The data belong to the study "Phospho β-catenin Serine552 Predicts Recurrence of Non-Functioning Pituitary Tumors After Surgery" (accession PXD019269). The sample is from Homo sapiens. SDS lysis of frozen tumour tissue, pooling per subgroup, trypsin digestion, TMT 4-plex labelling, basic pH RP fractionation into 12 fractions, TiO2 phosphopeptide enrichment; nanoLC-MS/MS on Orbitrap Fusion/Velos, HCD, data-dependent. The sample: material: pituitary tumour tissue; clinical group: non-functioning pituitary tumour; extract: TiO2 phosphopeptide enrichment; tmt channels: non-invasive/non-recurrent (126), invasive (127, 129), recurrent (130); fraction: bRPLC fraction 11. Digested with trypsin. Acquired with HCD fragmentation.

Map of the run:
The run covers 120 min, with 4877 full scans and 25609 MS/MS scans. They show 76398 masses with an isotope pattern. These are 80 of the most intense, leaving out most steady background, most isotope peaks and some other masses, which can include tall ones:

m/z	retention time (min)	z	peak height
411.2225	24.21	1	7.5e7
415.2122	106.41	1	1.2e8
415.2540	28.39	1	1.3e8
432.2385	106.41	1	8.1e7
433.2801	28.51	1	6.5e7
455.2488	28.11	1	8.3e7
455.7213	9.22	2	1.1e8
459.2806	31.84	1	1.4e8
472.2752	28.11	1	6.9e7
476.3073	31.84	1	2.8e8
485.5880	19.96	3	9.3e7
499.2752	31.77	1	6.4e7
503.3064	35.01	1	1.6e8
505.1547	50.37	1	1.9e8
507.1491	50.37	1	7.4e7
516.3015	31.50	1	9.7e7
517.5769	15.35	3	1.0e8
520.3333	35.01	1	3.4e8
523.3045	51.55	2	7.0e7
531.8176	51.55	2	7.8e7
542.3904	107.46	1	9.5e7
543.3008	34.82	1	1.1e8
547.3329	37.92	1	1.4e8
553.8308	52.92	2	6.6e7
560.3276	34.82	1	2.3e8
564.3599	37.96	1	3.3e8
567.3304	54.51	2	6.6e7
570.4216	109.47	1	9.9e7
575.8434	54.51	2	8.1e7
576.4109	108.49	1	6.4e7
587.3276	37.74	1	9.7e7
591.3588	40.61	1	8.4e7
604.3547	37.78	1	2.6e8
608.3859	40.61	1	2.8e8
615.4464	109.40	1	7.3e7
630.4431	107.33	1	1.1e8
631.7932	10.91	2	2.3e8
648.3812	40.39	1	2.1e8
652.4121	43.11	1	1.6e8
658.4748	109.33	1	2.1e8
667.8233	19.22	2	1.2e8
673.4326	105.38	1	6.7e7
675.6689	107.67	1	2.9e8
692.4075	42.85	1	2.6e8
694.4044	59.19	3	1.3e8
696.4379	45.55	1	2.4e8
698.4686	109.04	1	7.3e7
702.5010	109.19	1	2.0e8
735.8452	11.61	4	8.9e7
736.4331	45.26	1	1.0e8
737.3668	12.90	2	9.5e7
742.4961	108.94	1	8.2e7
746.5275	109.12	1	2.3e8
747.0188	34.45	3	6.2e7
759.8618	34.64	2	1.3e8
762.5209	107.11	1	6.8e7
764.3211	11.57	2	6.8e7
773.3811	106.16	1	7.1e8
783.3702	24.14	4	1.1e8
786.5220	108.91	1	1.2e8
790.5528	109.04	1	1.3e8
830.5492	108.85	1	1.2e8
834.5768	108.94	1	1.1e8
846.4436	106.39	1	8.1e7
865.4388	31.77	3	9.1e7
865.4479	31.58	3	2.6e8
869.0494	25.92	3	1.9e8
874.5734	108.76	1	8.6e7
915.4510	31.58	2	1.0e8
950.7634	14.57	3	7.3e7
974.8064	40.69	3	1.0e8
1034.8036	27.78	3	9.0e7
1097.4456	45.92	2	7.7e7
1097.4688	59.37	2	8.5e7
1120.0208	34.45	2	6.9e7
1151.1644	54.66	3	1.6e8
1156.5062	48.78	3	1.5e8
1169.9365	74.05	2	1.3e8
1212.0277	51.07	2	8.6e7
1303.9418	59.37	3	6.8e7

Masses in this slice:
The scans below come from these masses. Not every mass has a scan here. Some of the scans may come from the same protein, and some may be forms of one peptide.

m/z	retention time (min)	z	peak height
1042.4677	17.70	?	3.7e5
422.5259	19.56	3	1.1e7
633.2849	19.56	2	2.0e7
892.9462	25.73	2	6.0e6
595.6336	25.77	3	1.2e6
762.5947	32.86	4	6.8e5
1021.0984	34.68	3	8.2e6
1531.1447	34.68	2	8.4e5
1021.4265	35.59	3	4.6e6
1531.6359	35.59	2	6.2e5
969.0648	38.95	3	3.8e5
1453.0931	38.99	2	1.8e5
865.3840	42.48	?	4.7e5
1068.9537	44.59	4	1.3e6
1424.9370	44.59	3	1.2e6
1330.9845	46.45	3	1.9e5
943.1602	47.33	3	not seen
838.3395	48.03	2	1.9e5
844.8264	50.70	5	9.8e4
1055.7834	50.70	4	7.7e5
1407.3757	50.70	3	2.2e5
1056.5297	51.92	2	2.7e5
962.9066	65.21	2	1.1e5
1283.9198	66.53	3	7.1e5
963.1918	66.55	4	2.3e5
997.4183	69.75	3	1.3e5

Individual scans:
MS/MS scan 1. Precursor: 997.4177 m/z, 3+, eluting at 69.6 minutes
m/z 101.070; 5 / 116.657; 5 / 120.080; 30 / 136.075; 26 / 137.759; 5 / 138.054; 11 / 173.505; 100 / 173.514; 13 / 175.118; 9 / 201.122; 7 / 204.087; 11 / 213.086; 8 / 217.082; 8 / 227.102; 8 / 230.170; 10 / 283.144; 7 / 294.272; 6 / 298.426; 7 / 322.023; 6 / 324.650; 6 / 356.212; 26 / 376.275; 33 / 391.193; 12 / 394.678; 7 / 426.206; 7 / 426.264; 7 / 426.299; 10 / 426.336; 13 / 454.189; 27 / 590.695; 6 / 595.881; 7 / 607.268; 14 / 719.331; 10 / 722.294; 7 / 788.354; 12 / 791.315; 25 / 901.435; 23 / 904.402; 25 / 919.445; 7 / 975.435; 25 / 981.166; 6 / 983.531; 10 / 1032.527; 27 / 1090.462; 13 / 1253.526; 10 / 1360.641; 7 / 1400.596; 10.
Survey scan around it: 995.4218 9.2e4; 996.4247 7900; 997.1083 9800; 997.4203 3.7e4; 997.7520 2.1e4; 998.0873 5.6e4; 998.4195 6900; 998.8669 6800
Fragment assignments:
175.12,y1
391.19,y3
607.27,y5
722.29,y6
454.19,b2
719.33,b5
919.45,b7
1032.53,b8
791.32,y7-H3PO4
904.40,y8-H3PO4
975.44,y9-H3PO4
1090.46,y10-H3PO4
1253.53,y11-H3PO4
1400.60,y12-H3PO4
356.21,b2-H3PO4
788.35,b6-H2O
901.44,b7-H2O
201.12,SI internal
217.08,SE internal
120.08,imm(F)
136.08,imm(Y)
230.17,cleaved tag
Possible peptides: {"[TMT6plex]-GS[Phospho]PPASILSEDEFYDALS[Phospho]DSESER": 0.99}

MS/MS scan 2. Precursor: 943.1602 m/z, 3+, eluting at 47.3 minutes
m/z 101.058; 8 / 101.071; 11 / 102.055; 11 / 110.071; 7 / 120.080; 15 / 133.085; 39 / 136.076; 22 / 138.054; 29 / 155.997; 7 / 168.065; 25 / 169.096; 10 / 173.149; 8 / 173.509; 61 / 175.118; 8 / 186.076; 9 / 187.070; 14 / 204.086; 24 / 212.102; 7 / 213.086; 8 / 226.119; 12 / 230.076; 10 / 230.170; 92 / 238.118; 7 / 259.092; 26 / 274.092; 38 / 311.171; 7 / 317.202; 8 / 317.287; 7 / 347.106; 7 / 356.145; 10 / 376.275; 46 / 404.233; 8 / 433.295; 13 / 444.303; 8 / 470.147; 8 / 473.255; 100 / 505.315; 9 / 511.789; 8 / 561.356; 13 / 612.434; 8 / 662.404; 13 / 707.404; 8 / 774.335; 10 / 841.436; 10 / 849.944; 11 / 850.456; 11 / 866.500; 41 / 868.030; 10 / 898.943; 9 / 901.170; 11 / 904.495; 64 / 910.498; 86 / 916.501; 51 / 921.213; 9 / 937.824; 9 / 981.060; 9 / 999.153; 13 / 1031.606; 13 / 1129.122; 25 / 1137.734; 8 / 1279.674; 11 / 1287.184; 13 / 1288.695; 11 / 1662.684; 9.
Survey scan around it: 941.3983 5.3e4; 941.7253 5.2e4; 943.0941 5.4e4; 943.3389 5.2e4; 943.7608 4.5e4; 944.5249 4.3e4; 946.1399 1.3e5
Fragment assignments:
376.28,y1
433.30,y2
561.36,y3
662.40,y4
1031.61,y7
866.50,y11++
1129.12,y16++
317.20,b1
404.23,b2
841.44,b11++
898.94,b12++
473.26,b3-H3PO4
849.94,b12-H3PO4++
910.50,precursor-H3PO4+++
101.07,imm(Q)
102.06,imm(E)
230.17,cleaved tag
Possible peptides: {"[TMT6plex]-SSS[Phospho]PAELDLK[TMT6plex]DDLQQTQGK[TMT6plex]": 0.98}

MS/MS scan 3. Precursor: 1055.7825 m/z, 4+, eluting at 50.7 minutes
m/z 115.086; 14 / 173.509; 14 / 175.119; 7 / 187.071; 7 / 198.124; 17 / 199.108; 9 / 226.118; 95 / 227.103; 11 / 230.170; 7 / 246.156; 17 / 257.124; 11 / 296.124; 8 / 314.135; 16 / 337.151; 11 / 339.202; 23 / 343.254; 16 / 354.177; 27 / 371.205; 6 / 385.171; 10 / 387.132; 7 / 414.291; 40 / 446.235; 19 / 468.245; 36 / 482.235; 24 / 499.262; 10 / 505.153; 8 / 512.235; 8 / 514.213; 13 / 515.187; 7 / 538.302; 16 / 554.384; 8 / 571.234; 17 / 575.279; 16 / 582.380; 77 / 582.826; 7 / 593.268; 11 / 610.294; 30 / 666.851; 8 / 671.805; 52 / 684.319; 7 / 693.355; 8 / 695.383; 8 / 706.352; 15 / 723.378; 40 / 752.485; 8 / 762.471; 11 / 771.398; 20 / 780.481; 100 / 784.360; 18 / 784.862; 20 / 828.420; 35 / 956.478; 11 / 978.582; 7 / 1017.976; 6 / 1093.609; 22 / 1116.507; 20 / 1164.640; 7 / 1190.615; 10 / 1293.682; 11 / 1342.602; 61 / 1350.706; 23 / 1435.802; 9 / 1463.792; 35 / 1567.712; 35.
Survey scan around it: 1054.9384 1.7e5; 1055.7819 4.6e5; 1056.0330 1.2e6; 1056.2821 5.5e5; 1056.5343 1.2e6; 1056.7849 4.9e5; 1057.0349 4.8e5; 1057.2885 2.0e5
Fragment assignments:
175.12,y1
246.16,y2
446.24,y4
575.28,y5
771.40,y7
828.42,y8
956.48,y9
1116.51,y10
1342.60,y12
671.81,y12++
1567.71,y14
784.36,y14++
1017.98,y18++
343.25,b1
414.29,b2
582.38,b4
780.48,b6
978.58,b8
1093.61,b9
1164.64,b10
1293.68,b11
1350.71,b12
1463.79,b13
762.47,b6-H2O
554.38,a4
752.49,a6
1435.80,a13
187.07,DA internal
198.12,PQ-CO internal
199.11,PT internal
226.12,PQ internal
227.10,EP internal
257.12,QQ internal
296.12,PTD-H2O internal
314.14,PTD internal
339.20,LPQ internal
354.18,PQQ internal
385.17,PTDA internal
387.13,PEC[Carbamidomethyl] internal
468.25,PQLE internal
482.24,PQQQ internal
512.24,PTPTD internal
514.21,PTDAE internal
515.19,QPEC[Carbamidomethyl] internal
571.23,PTDAEG internal
610.29,PQQQQ internal
693.36,PQLEPQ internal
723.38,PQQQQL internal
230.17,cleaved tag
784.86,y14++ 13C
Possible peptides: {"[TMT6plex]-IAPAPTPTDAEGLPQQQQLPQLEPQPEC[Carbamidomethyl]QGPVEAEAR": 0.99}

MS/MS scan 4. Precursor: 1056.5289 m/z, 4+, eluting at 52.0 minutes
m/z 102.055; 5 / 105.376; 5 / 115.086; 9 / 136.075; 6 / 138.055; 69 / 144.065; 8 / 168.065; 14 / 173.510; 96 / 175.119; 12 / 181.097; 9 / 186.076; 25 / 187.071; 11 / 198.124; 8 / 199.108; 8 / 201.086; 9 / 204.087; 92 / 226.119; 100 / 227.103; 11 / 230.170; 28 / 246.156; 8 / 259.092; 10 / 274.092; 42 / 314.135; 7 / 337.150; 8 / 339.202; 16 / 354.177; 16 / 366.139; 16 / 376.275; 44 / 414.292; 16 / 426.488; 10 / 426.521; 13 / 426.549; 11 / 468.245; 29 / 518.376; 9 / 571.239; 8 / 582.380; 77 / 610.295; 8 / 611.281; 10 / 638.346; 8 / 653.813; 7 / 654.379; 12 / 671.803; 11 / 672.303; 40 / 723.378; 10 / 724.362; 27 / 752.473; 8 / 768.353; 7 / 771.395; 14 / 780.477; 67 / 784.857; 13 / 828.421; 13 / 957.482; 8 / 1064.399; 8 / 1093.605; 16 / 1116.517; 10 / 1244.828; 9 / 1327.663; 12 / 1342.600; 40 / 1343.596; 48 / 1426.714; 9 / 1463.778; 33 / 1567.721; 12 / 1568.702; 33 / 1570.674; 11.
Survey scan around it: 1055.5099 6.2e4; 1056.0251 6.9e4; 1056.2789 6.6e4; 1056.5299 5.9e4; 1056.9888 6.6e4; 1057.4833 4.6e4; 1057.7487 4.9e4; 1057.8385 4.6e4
Fragment assignments:
175.12,y1
246.16,y2
771.40,y7
828.42,y8
1116.52,y10
1342.60,y12
671.80,y12++
1568.70,y14
784.86,y14++
414.29,b2
582.38,b4
780.48,b6
1093.61,b9
1463.78,b13
314.14,PTD internal
339.20,LPQ internal
354.18,PQQ internal
468.25,PQLE internal
571.24,PTDAEG internal
610.30,PQQQQ internal
723.38,PQQQQL internal
102.06,imm(E)
230.17,cleaved tag
672.30,y12++ 13C
1343.60,y12 13C
Possible peptides: {"[TMT6plex]-IAPAPTPTDAEGLPQQQQLPQLEPQ[Deamidated]PEC[Carbamidomethyl]QGPVEAEAR picked at isotope +2": 0.70, "[TMT6plex]-IAPAPTPTDAEGLPQQQQLPQLEPQPEC[Carbamidomethyl]Q[Deamidated]GPVEAEAR picked at isotope +2": 0.10}

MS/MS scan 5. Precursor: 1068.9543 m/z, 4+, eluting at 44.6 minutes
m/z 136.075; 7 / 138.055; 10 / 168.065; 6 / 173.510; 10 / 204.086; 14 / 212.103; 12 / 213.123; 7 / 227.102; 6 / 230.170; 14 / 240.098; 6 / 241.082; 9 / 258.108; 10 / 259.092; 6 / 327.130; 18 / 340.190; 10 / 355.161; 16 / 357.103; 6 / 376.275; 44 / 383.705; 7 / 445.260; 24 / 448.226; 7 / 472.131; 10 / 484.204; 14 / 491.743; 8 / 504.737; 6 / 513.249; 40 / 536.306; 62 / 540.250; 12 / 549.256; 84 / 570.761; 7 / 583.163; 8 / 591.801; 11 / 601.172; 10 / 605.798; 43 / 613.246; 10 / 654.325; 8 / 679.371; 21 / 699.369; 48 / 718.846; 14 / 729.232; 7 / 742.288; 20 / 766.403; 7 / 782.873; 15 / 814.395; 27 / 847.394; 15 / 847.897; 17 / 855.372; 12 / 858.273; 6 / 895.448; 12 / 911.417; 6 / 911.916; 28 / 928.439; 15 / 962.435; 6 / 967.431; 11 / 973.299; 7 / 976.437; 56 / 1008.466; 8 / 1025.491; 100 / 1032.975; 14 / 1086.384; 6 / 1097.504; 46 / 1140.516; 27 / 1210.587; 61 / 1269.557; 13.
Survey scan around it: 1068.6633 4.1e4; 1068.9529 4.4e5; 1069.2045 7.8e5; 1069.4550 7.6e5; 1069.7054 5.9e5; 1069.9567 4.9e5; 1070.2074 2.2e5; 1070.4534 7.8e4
Fragment assignments:
376.28,y1
536.31,y2
699.37,y3
814.40,y4
928.44,y5
1025.49,y6
513.25,y6++
1140.52,y7
570.76,y7++
1269.56,y8
445.26,b3
679.37,b5
340.19,b5++
766.40,b6
383.71,b6++
895.45,b7
448.23,b7++
491.74,b8++
1097.50,b9
549.26,b9++
1210.59,b10
605.80,b10++
654.33,b11++
718.85,b12++
782.87,b13++
847.39,b14++
911.92,b15++
976.44,b16++
1032.98,b17++
911.42,y5-NH3
1008.47,y6-NH3
504.74,y6-NH3++
540.25,b9-H2O++
967.43,b16-H2O++
212.10,PN internal
227.10,PE internal
240.10,EQ-H2O internal
241.08,EE-H2O internal
258.11,EQ internal
259.09,EE internal
327.13,DPN internal
355.16,PEQ internal
484.20,PEQE internal
613.25,PEQEE internal
742.29,PEQEEE internal
136.08,imm(Y)
230.17,cleaved tag
847.90,b14++ 13C
Possible peptides: {"[TMT6plex]-GSAPHSESDLPEQEEEILGS[Phospho]DDDEQEDPNDYC[Carbamidomethyl]K[TMT6plex]": 0.99}

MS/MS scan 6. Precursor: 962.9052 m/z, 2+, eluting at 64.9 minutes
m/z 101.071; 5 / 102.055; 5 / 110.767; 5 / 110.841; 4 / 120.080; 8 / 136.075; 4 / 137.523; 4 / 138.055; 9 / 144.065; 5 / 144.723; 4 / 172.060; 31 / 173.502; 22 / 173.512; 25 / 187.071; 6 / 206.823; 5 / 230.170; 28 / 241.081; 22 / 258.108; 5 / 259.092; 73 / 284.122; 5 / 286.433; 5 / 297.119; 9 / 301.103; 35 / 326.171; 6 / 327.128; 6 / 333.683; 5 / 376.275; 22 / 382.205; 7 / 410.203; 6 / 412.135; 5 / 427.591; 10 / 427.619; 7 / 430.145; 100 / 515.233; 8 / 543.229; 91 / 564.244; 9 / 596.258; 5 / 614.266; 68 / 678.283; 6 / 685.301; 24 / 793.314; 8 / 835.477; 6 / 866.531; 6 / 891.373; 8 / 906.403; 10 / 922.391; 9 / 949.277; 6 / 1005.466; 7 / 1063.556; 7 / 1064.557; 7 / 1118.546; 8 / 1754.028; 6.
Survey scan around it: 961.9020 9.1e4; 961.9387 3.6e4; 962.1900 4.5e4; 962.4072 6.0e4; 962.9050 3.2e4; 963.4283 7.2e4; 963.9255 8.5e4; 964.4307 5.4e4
Fragment assignments: no assignments
Possible peptides: unassigned

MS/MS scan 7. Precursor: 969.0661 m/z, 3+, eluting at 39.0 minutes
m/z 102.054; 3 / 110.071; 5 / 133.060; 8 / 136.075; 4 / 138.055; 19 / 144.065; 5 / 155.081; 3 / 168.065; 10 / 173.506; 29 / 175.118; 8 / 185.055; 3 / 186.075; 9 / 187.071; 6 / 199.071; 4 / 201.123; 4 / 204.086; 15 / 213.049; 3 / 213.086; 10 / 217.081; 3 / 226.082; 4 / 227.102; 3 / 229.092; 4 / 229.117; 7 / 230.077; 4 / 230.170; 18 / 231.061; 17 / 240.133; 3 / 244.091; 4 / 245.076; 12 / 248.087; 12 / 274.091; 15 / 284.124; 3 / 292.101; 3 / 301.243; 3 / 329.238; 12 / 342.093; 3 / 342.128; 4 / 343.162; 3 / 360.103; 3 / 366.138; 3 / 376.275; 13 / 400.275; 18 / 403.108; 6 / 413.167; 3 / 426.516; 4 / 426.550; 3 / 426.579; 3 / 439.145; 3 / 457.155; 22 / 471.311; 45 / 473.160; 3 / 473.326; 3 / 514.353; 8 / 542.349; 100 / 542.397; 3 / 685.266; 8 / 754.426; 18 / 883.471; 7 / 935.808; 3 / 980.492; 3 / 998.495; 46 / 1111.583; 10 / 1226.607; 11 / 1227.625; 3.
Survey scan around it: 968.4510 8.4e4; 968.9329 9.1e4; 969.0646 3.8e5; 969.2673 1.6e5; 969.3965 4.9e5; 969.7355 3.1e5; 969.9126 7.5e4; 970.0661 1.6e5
Fragment assignments:
133.06,y1
248.09,y2
329.24,b1
400.28,b2
471.31,b3
542.35,b4
754.43,b6
883.47,b7
998.50,b8
1111.58,b9
1226.61,b10
230.08,y2-H2O
231.06,y2-NH3
343.16,y3-H2O
980.49,b8-H2O
301.24,a1
514.35,a4
187.07,DA internal
201.12,DL-CO internal
213.09,PD internal
217.08,DE-CO internal
226.08,EN-H2O internal
229.09,NN internal
229.12,DL internal
240.13,AAP internal
244.09,EN internal
245.08,DE internal
284.12,APD internal
342.09,DED-H2O internal
342.13,PDE internal
360.10,DED internal
403.11,DGDD internal
413.17,APDE internal
457.16,PDED internal
473.16,DENN internal
685.27,PDEDLD internal
102.05,imm(E)
230.17,cleaved tag
Possible peptides: {"[TMT6plex]-VAAAPDEDLDGDDEDDAEDENNIDN": 0.90}

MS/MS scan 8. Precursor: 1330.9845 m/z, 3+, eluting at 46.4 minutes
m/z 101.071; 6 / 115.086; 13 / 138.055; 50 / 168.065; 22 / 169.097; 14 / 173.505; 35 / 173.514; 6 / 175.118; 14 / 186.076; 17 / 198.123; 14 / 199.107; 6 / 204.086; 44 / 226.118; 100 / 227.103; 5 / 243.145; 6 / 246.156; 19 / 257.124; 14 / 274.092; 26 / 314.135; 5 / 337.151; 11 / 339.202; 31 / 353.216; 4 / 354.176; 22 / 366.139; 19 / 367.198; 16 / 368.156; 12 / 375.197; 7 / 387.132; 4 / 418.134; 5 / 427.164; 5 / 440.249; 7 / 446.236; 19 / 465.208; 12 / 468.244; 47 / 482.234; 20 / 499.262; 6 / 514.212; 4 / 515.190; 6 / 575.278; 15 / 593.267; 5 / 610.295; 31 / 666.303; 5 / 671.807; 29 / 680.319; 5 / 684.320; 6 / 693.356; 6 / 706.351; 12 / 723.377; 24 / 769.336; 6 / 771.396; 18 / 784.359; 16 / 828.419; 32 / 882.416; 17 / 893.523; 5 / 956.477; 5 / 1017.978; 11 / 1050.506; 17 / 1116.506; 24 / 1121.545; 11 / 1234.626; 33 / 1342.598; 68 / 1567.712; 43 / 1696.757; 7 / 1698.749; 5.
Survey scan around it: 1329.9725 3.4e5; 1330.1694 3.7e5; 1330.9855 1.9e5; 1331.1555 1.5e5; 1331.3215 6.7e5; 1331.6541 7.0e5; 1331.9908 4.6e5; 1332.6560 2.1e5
Compared with scan 3, the neutral mass is about 229.17 Da lighter. The peaks in common include that scan's y8, y9, y10, y12, y12++, y14, y14++ and y18++. Moved by the same mass: that scan's b4 to 353.22, b12 to 1121.55, b13 to 1234.63.
Fragment assignments:
175.12,y1
246.16,y2
375.20,y3
446.24,y4
575.28,y5
771.40,y7
828.42,y8
956.48,y9
1116.51,y10
1342.60,y12
671.81,y12++
1567.71,y14
784.36,y14++
1696.76,y15
1017.98,y18++
353.22,b4
1121.55,b12
1234.63,b13
314.14,PTD internal
339.20,LPQ internal
354.18,PQQ internal
367.20,PAPT internal
387.13,PEC[Carbamidomethyl] internal
468.24,PQLE internal
482.23,PQQQ internal
514.21,PTDAE internal
515.19,QPEC[Carbamidomethyl] internal
610.30,PQQQQ internal
693.36,PQLEPQ internal
723.38,PQQQQL internal
101.07,imm(Q)
Possible peptides: {"IAPAPTPTDAEGLPQQQQLPQLEPQPEC[Carbamidomethyl]QGPVEAEAR": 0.90}

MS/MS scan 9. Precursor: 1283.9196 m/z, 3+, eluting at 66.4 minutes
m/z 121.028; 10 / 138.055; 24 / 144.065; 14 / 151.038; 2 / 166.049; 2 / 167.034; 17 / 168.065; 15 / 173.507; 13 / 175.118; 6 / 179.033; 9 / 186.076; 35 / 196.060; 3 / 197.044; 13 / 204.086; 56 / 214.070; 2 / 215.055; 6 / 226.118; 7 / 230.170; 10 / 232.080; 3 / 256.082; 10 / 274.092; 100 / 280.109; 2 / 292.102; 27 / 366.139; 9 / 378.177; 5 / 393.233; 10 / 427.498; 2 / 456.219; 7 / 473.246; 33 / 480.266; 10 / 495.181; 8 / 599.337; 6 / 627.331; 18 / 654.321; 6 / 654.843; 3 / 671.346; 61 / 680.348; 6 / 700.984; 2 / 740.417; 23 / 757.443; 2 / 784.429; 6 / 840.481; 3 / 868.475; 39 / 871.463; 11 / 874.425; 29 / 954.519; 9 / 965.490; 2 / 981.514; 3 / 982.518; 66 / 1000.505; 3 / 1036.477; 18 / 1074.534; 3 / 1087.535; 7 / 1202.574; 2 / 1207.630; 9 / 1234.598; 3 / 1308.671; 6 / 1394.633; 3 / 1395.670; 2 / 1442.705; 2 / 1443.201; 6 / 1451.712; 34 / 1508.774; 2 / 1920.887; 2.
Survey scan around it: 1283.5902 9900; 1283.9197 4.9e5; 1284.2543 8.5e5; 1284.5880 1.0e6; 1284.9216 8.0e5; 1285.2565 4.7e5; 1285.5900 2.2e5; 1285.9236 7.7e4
Fragment assignments:
175.12,y1
473.25,y4
671.35,y6
784.43,y7
871.46,y8
1000.51,y9
1087.54,y10
1234.60,y11
1394.63,y12
393.23,b1
480.27,b2
627.33,b3
740.42,b4
868.48,b5
982.52,b6
1207.63,b8
1308.67,b9
456.22,y4-NH3
654.32,y6-NH3
965.49,b6-NH3
599.34,a3
840.48,a5
954.52,a6
138.06,HexNAc fragment
144.07,HexNAc fragment
168.07,HexNAc-2H2O
186.08,HexNAc-H2O
204.09,HexNAc
274.09,NeuAc-H2O
292.10,NeuAc
366.14,HexHexNAc
1451.71,Y0++
226.12,PQ internal
230.17,cleaved tag
Possible peptides: {"[TMT6plex]-YSFLQNPQTSLC[Carbamidomethyl]FSESIPTPSNR and O-linked sugar of composition HexNAc1Hex1NeuAc2 (+947.323 Da), position not fixed by the fragments": 0.90}

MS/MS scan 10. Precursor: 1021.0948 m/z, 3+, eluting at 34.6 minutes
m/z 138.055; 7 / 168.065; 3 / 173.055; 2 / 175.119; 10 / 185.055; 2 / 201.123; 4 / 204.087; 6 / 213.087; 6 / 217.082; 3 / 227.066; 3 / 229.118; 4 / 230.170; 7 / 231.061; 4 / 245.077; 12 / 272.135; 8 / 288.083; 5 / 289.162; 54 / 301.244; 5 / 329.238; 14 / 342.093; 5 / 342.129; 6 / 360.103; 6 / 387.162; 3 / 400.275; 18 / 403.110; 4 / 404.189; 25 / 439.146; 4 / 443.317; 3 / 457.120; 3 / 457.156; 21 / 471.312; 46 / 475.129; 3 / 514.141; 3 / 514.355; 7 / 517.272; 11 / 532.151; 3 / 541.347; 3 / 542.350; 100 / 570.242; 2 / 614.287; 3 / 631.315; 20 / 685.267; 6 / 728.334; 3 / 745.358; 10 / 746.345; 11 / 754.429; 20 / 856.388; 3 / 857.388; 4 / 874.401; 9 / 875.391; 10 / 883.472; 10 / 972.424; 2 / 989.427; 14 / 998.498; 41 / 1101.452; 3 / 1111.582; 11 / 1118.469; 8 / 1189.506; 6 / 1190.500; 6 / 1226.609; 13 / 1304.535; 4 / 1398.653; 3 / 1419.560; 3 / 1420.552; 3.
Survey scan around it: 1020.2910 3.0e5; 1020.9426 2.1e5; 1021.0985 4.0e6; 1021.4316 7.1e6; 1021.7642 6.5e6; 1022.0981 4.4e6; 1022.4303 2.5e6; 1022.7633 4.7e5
Relative to scan 7, the neutral mass is about 156.09 Da heavier. Shared peaks include that scan's b2, b3, b4, b6, b7, b8, b9 and b10.
Fragment assignments:
175.12,y1
289.16,y2
404.19,y3
517.27,y4
631.32,y5
745.36,y6
874.40,y7
989.43,y8
1118.47,y9
1189.51,y10
1304.54,y11
1419.56,y12
329.24,b1
400.28,b2
471.31,b3
542.35,b4
754.43,b6
883.47,b7
998.50,b8
1111.58,b9
1226.61,b10
1398.65,b12
272.14,y2-NH3
387.16,y3-NH3
614.29,y5-NH3
728.33,y6-NH3
856.39,y7-H2O
1101.45,y9-NH3
301.24,a1
443.32,a3
514.36,a4
173.06,DG internal
201.12,DL-CO internal
213.09,PD internal
217.08,DE-CO internal
227.07,DE-H2O internal
229.12,DL internal
231.06,DD internal
245.08,DE internal
288.08,DGD internal
342.09,DED-H2O internal
342.13,PDE internal
360.10,DED internal
403.11,DGDD internal
457.16,PDED internal
475.13,DDED internal
570.24,PDEDL internal
685.27,PDEDLD internal
230.17,cleaved tag
1190.50,y10 13C
1420.55,y12 13C
Possible peptides: {"[TMT6plex]-VAAAPDEDLDGDDEDDAEDENNIDNR": 0.99}

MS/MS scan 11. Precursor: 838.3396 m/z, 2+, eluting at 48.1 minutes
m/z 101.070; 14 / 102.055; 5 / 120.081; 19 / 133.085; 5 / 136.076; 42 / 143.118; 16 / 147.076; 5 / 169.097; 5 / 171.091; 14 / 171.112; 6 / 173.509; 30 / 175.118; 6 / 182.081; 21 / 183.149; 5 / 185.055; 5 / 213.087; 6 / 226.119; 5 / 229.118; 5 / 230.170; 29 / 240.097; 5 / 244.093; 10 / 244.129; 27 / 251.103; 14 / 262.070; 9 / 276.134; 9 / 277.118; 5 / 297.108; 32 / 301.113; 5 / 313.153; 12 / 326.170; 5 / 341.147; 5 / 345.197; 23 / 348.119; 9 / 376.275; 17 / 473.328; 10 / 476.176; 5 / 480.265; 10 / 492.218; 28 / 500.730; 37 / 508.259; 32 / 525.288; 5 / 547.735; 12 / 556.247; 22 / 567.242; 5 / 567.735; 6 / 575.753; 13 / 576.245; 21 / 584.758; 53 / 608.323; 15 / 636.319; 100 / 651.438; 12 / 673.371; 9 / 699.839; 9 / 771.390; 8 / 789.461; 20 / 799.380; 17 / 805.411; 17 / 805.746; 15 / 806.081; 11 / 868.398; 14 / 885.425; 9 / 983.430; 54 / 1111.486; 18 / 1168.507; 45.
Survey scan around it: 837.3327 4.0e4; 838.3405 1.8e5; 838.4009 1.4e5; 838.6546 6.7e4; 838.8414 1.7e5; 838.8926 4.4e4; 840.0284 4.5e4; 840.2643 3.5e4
Fragment assignments:
182.08,y1
297.11,y2
345.20,b1
508.26,b2
636.32,b3
799.38,b4
868.40,b5-H3PO4
983.43,b6-H3PO4
1111.49,b7-H3PO4
1168.51,b8-H3PO4
480.27,a2
608.32,a3
771.39,a4
301.11,DQG internal
101.07,imm(Q)
136.08,imm(Y)
230.17,cleaved tag
Possible peptides: {"[TMT6plex]-DYQYS[Phospho]DQGIDY": 0.99}

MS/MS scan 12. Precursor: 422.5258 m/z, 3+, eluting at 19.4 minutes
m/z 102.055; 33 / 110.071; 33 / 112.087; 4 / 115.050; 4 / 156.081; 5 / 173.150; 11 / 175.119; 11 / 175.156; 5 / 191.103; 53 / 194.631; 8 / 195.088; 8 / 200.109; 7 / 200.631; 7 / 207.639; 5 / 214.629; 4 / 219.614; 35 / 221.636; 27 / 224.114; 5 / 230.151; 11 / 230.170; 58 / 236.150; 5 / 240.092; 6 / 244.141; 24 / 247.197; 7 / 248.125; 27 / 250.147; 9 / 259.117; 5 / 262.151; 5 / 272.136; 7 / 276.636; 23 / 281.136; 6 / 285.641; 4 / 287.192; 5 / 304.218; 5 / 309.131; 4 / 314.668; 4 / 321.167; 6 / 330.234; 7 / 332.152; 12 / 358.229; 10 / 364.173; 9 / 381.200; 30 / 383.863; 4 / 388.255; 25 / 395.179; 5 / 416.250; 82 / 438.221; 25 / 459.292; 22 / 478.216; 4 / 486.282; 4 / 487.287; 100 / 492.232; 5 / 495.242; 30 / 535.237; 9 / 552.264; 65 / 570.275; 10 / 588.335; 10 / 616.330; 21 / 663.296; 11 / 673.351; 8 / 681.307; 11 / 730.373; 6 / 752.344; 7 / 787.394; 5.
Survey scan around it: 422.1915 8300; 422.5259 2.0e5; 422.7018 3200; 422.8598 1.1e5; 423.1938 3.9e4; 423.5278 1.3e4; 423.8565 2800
Fragment assignments:
175.12,y1
240.09,y3++
416.25,b1
487.29,b2
616.33,b3
673.35,b4
730.37,b5
787.39,b6
244.14,y2-H3PO4
381.20,y3-H3PO4
191.10,y3-H3PO4++
438.22,y4-H3PO4
219.61,y4-H3PO4++
495.24,y5-H3PO4
248.13,y5-H3PO4++
552.26,y6-H3PO4
276.64,y6-H3PO4++
681.31,y7-H3PO4
752.34,y8-H3PO4
388.26,a1
459.29,a2
588.34,a3
115.05,GG internal
195.09,GH internal
309.13,GGGH internal
102.06,imm(E)
110.07,imm(H)
112.09,imm(R-NH3)
230.17,cleaved tag
Possible peptides: {"[TMT6plex]-WAEGGGHS[Phospho]R": 0.99}

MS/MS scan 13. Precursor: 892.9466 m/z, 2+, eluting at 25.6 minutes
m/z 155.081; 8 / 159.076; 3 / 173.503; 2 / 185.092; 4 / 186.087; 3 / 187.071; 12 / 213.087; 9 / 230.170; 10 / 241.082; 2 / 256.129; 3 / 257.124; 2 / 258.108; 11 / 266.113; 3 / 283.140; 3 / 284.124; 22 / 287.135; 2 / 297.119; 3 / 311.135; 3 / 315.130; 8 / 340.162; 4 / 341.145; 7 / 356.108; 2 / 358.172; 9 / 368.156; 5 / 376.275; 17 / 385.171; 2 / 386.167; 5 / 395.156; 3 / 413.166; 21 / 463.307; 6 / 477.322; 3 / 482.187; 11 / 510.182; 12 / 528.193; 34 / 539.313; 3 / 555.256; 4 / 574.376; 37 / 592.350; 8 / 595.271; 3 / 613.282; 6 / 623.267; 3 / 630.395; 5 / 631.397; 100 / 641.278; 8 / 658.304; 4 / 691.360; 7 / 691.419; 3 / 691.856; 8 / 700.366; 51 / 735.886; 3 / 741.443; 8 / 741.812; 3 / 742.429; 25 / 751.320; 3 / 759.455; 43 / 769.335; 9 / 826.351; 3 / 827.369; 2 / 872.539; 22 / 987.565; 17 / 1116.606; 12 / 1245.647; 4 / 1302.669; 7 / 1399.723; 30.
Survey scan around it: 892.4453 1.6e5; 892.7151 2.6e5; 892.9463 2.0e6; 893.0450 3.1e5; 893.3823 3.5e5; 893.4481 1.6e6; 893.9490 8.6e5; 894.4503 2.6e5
Fragment assignments:
376.28,y1
477.32,y2
574.38,y3
631.40,y4
759.46,y5
872.54,y6
987.57,y7
1116.61,y8
1245.65,y9
1302.67,y10
1399.72,y11
700.37,y11++
735.89,y12++
187.07,b2
258.11,b3
315.13,b4
386.17,b5
741.44,y5-H2O
742.43,y5-NH3
691.36,y11-H2O++
691.86,y11-NH3++
297.12,b4-H2O
368.16,b5-H2O
159.08,a2
287.14,a4
358.17,a5
155.08,PG internal
186.09,QG internal
256.13,GPT internal
266.11,PGE-H2O internal
283.14,QGP internal
284.12,PGE internal
413.17,PGEE internal
528.19,PGEED internal
641.28,PGEEDI internal
230.17,cleaved tag
Possible peptides: {"GEAGAPGEEDIQGPTK[TMT6plex]": 0.99}

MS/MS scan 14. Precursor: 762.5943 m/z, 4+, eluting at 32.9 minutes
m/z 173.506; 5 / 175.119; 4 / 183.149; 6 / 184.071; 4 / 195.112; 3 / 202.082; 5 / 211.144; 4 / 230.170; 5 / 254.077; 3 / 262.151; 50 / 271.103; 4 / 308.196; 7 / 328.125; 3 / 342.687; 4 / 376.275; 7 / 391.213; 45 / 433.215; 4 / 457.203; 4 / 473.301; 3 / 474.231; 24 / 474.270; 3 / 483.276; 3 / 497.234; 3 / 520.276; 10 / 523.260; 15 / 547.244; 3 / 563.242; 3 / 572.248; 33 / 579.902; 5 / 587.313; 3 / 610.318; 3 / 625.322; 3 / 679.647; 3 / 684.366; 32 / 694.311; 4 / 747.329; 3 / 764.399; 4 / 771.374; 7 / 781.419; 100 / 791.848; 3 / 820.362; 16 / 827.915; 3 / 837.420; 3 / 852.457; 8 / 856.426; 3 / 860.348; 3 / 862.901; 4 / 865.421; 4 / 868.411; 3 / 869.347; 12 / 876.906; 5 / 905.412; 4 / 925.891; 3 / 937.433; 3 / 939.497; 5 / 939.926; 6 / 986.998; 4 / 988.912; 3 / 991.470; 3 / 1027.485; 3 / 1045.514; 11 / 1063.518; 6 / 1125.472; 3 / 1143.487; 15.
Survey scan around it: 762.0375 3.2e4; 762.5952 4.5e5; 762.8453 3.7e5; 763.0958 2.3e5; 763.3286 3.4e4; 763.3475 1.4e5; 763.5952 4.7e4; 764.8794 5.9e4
Fragment assignments:
175.12,y1
262.15,y2
474.23,y4
587.31,y5
684.37,y6
342.69,y6++
781.42,y7
391.21,y7++
852.46,y8
473.30,b2
869.35,b13++
579.90,b13+++
925.89,b14++
457.20,y4-NH3
764.40,y7-NH3
865.42,b5-H3PO4
433.22,b5-H3PO4++
1143.49,b7-H3PO4
572.25,b7-H3PO4++
791.85,b12-H3PO4++
820.36,b13-H3PO4++
860.35,b13-H2O++
876.91,b14-H3PO4++
905.41,b15-H3PO4++
988.91,b16-H2O++
183.15,PI-CO internal
184.07,SN-H2O internal
195.11,PP internal
202.08,SN internal
211.14,PI internal
308.20,PPI internal
497.23,PPSSAG internal
520.28,PPIPD internal
230.17,cleaved tag
Possible peptides: {"[TMT6plex]-SRS[Phospho]RS[Phospho]PT[Phospho]PPSSAGLGSNSAPPIPDSR": 0.75, "[TMT6plex]-S[Phospho]RSRS[Phospho]PT[Phospho]PPSSAGLGSNSAPPIPDSR": 0.10}

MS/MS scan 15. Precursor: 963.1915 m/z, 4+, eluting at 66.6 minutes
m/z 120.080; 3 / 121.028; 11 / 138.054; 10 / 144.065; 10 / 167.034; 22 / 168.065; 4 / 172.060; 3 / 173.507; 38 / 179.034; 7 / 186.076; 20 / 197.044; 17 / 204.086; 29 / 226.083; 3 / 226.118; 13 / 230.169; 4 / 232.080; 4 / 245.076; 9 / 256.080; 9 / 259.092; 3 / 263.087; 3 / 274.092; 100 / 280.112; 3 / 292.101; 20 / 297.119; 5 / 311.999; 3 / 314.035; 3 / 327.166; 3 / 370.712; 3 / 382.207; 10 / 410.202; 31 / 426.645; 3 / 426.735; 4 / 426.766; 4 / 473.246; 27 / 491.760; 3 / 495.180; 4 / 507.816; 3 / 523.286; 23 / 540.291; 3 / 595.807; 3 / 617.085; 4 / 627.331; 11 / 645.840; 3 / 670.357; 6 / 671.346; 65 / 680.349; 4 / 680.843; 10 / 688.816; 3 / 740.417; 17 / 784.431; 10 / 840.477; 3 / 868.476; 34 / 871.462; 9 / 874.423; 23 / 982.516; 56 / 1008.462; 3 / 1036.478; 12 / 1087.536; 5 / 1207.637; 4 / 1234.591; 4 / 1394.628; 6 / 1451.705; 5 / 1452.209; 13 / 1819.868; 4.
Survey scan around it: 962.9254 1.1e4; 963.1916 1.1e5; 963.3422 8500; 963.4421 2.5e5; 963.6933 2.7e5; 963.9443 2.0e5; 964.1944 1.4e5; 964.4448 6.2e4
Fragment assignments:
473.25,y4
671.35,y6
784.43,y7
871.46,y8
1087.54,y10
1394.63,y12
627.33,b3
740.42,b4
868.48,b5
982.52,b6
1207.64,b8
688.82,y12-H2O++
840.48,a5
138.05,HexNAc fragment
144.07,HexNAc fragment
168.07,HexNAc-2H2O
186.08,HexNAc-H2O
204.09,HexNAc
274.09,NeuAc-H2O
292.10,NeuAc
1451.71,Y0++
226.12,PQ internal
327.17,PQT internal
120.08,imm(F)
230.17,cleaved tag
1452.21,Y0++ 13C
Possible peptides: {"[TMT6plex]-YSFLQNPQTSLC[Carbamidomethyl]FSESIPTPSNR with O-linked sugar of composition HexNAc1Hex1NeuAc2 (+947.323 Da); the site is not settled": 0.90}

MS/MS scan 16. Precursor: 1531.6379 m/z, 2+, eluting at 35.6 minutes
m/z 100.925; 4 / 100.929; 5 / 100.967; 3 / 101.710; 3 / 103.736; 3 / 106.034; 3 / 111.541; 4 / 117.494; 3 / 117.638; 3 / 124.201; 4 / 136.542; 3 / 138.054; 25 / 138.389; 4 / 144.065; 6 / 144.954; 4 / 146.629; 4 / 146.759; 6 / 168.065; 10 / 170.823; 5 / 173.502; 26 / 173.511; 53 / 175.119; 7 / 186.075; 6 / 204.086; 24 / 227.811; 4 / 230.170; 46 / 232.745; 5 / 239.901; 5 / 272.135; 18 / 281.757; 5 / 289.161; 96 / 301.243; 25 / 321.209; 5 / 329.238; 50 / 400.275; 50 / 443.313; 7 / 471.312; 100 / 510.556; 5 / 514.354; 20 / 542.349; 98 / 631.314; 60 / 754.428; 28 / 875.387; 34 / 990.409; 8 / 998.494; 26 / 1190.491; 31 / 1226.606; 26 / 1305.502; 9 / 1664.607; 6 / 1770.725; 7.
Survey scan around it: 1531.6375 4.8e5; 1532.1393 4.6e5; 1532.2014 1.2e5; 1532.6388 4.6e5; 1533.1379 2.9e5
Relative to scan 10, the neutral mass is about 1.00 Da heavier. The peaks in common include scan 10's b3, b4, b6, b8, b10, y1, y2 and y5. Shifted by that mass: scan 10's y7 to 875.39, y8 to 990.41, y10 to 1190.49.
Fragment assignments:
175.12,y1
289.16,y2
631.31,y5
875.39,y7
990.41,y8
1190.49,y10
1664.61,y14
329.24,b1
400.28,b2
471.31,b3
542.35,b4
754.43,b6
998.49,b8
1226.61,b10
272.14,y2-NH3
301.24,a1
443.31,a3
514.35,a4
230.17,cleaved tag
Possible peptides: {"[TMT6plex]-VAAAPDEDLDGDDEDDAEDEN[Deamidated]NIDNR": 0.98}

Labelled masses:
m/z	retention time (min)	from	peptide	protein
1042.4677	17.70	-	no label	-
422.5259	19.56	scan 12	[TMT6plex]-WAEGGGHS[Phospho]R	CHGB
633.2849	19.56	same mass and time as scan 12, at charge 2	[TMT6plex]-WAEGGGHS[Phospho]R	CHGB
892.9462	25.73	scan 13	GEAGAPGEEDIQGPTK[TMT6plex]	CHGB
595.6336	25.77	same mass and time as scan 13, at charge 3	GEAGAPGEEDIQGPTK[TMT6plex]	CHGB
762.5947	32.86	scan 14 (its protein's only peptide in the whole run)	[TMT6plex]-SRS[Phospho]RS[Phospho]PT[Phospho]PPSSAGLGSNSAPPIPDSR (site uncertain)	CHERP (rests on one peptide)
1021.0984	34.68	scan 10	[TMT6plex]-VAAAPDEDLDGDDEDDAEDENNIDNR	GON7
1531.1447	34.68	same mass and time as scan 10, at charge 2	[TMT6plex]-VAAAPDEDLDGDDEDDAEDENNIDNR	GON7
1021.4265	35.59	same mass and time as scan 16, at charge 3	[TMT6plex]-VAAAPDEDLDGDDEDDAEDEN[Deamidated]NIDNR	GON7
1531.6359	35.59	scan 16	[TMT6plex]-VAAAPDEDLDGDDEDDAEDEN[Deamidated]NIDNR	GON7
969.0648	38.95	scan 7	[TMT6plex]-VAAAPDEDLDGDDEDDAEDENNIDN	GON7
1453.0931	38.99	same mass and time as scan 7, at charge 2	[TMT6plex]-VAAAPDEDLDGDDEDDAEDENNIDN	GON7
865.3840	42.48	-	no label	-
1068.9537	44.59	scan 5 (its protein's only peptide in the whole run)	[TMT6plex]-GSAPHSESDLPEQEEEILGS[Phospho]DDDEQEDPNDYC[Carbamidomethyl]K[TMT6plex]	SRPK1 (rests on one peptide)
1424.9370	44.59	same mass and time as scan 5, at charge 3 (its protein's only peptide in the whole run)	[TMT6plex]-GSAPHSESDLPEQEEEILGS[Phospho]DDDEQEDPNDYC[Carbamidomethyl]K[TMT6plex]	SRPK1 (rests on one peptide)
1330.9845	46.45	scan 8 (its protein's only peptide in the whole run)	IAPAPTPTDAEGLPQQQQLPQLEPQPEC[Carbamidomethyl]QGPVEAEAR	PPP1R3F (rests on one peptide)
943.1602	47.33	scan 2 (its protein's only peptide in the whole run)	[TMT6plex]-SSS[Phospho]PAELDLK[TMT6plex]DDLQQTQGK[TMT6plex]	RALGAPA2 (rests on one peptide)
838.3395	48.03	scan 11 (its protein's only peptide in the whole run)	[TMT6plex]-DYQYS[Phospho]DQGIDY	CNN3 (rests on one peptide)
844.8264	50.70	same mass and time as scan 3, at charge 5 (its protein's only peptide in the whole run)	[TMT6plex]-IAPAPTPTDAEGLPQQQQLPQLEPQPEC[Carbamidomethyl]QGPVEAEAR	PPP1R3F (rests on one peptide)
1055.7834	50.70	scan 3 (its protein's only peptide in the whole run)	[TMT6plex]-IAPAPTPTDAEGLPQQQQLPQLEPQPEC[Carbamidomethyl]QGPVEAEAR	PPP1R3F (rests on one peptide)
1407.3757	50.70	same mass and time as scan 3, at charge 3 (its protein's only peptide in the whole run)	[TMT6plex]-IAPAPTPTDAEGLPQQQQLPQLEPQPEC[Carbamidomethyl]QGPVEAEAR	PPP1R3F (rests on one peptide)
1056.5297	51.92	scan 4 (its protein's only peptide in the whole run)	[TMT6plex]-IAPAPTPTDAEGLPQQQQLPQLEPQ[Deamidated]PEC[Carbamidomethyl]QGPVEAEAR picked at isotope +2 (uncertain)	PPP1R3F, if the peptide is right (rests on one peptide)
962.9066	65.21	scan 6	no label	-
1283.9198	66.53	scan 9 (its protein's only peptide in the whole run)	[TMT6plex]-YSFLQNPQTSLC[Carbamidomethyl]FSESIPTPSNR with O-linked sugar of composition HexNAc1Hex1NeuAc2 (+947.323 Da); the site is not settled	GH1 (or a close relative) (rests on one peptide)
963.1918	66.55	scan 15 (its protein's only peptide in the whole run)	[TMT6plex]-YSFLQNPQTSLC[Carbamidomethyl]FSESIPTPSNR with O-linked sugar of composition HexNAc1Hex1NeuAc2 (+947.323 Da); the site is not settled	GH1 (or a close relative) (rests on one peptide)
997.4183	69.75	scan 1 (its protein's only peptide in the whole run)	[TMT6plex]-GS[Phospho]PPASILSEDEFYDALS[Phospho]DSESER	OSBPL1A (rests on one peptide)

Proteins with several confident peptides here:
- Scans 7, 10 and 16: 2 peptides of EKC/KEOPS complex subunit GON7 (GON7, Q9BXV9). These scans cover residues 60-85 of its 100 residues.
- Scans 12 and 13: 2 peptides of Secretogranin-1 (CHGB, P05060). These scans cover residues 102-117 and 123-131 of its 677 residues.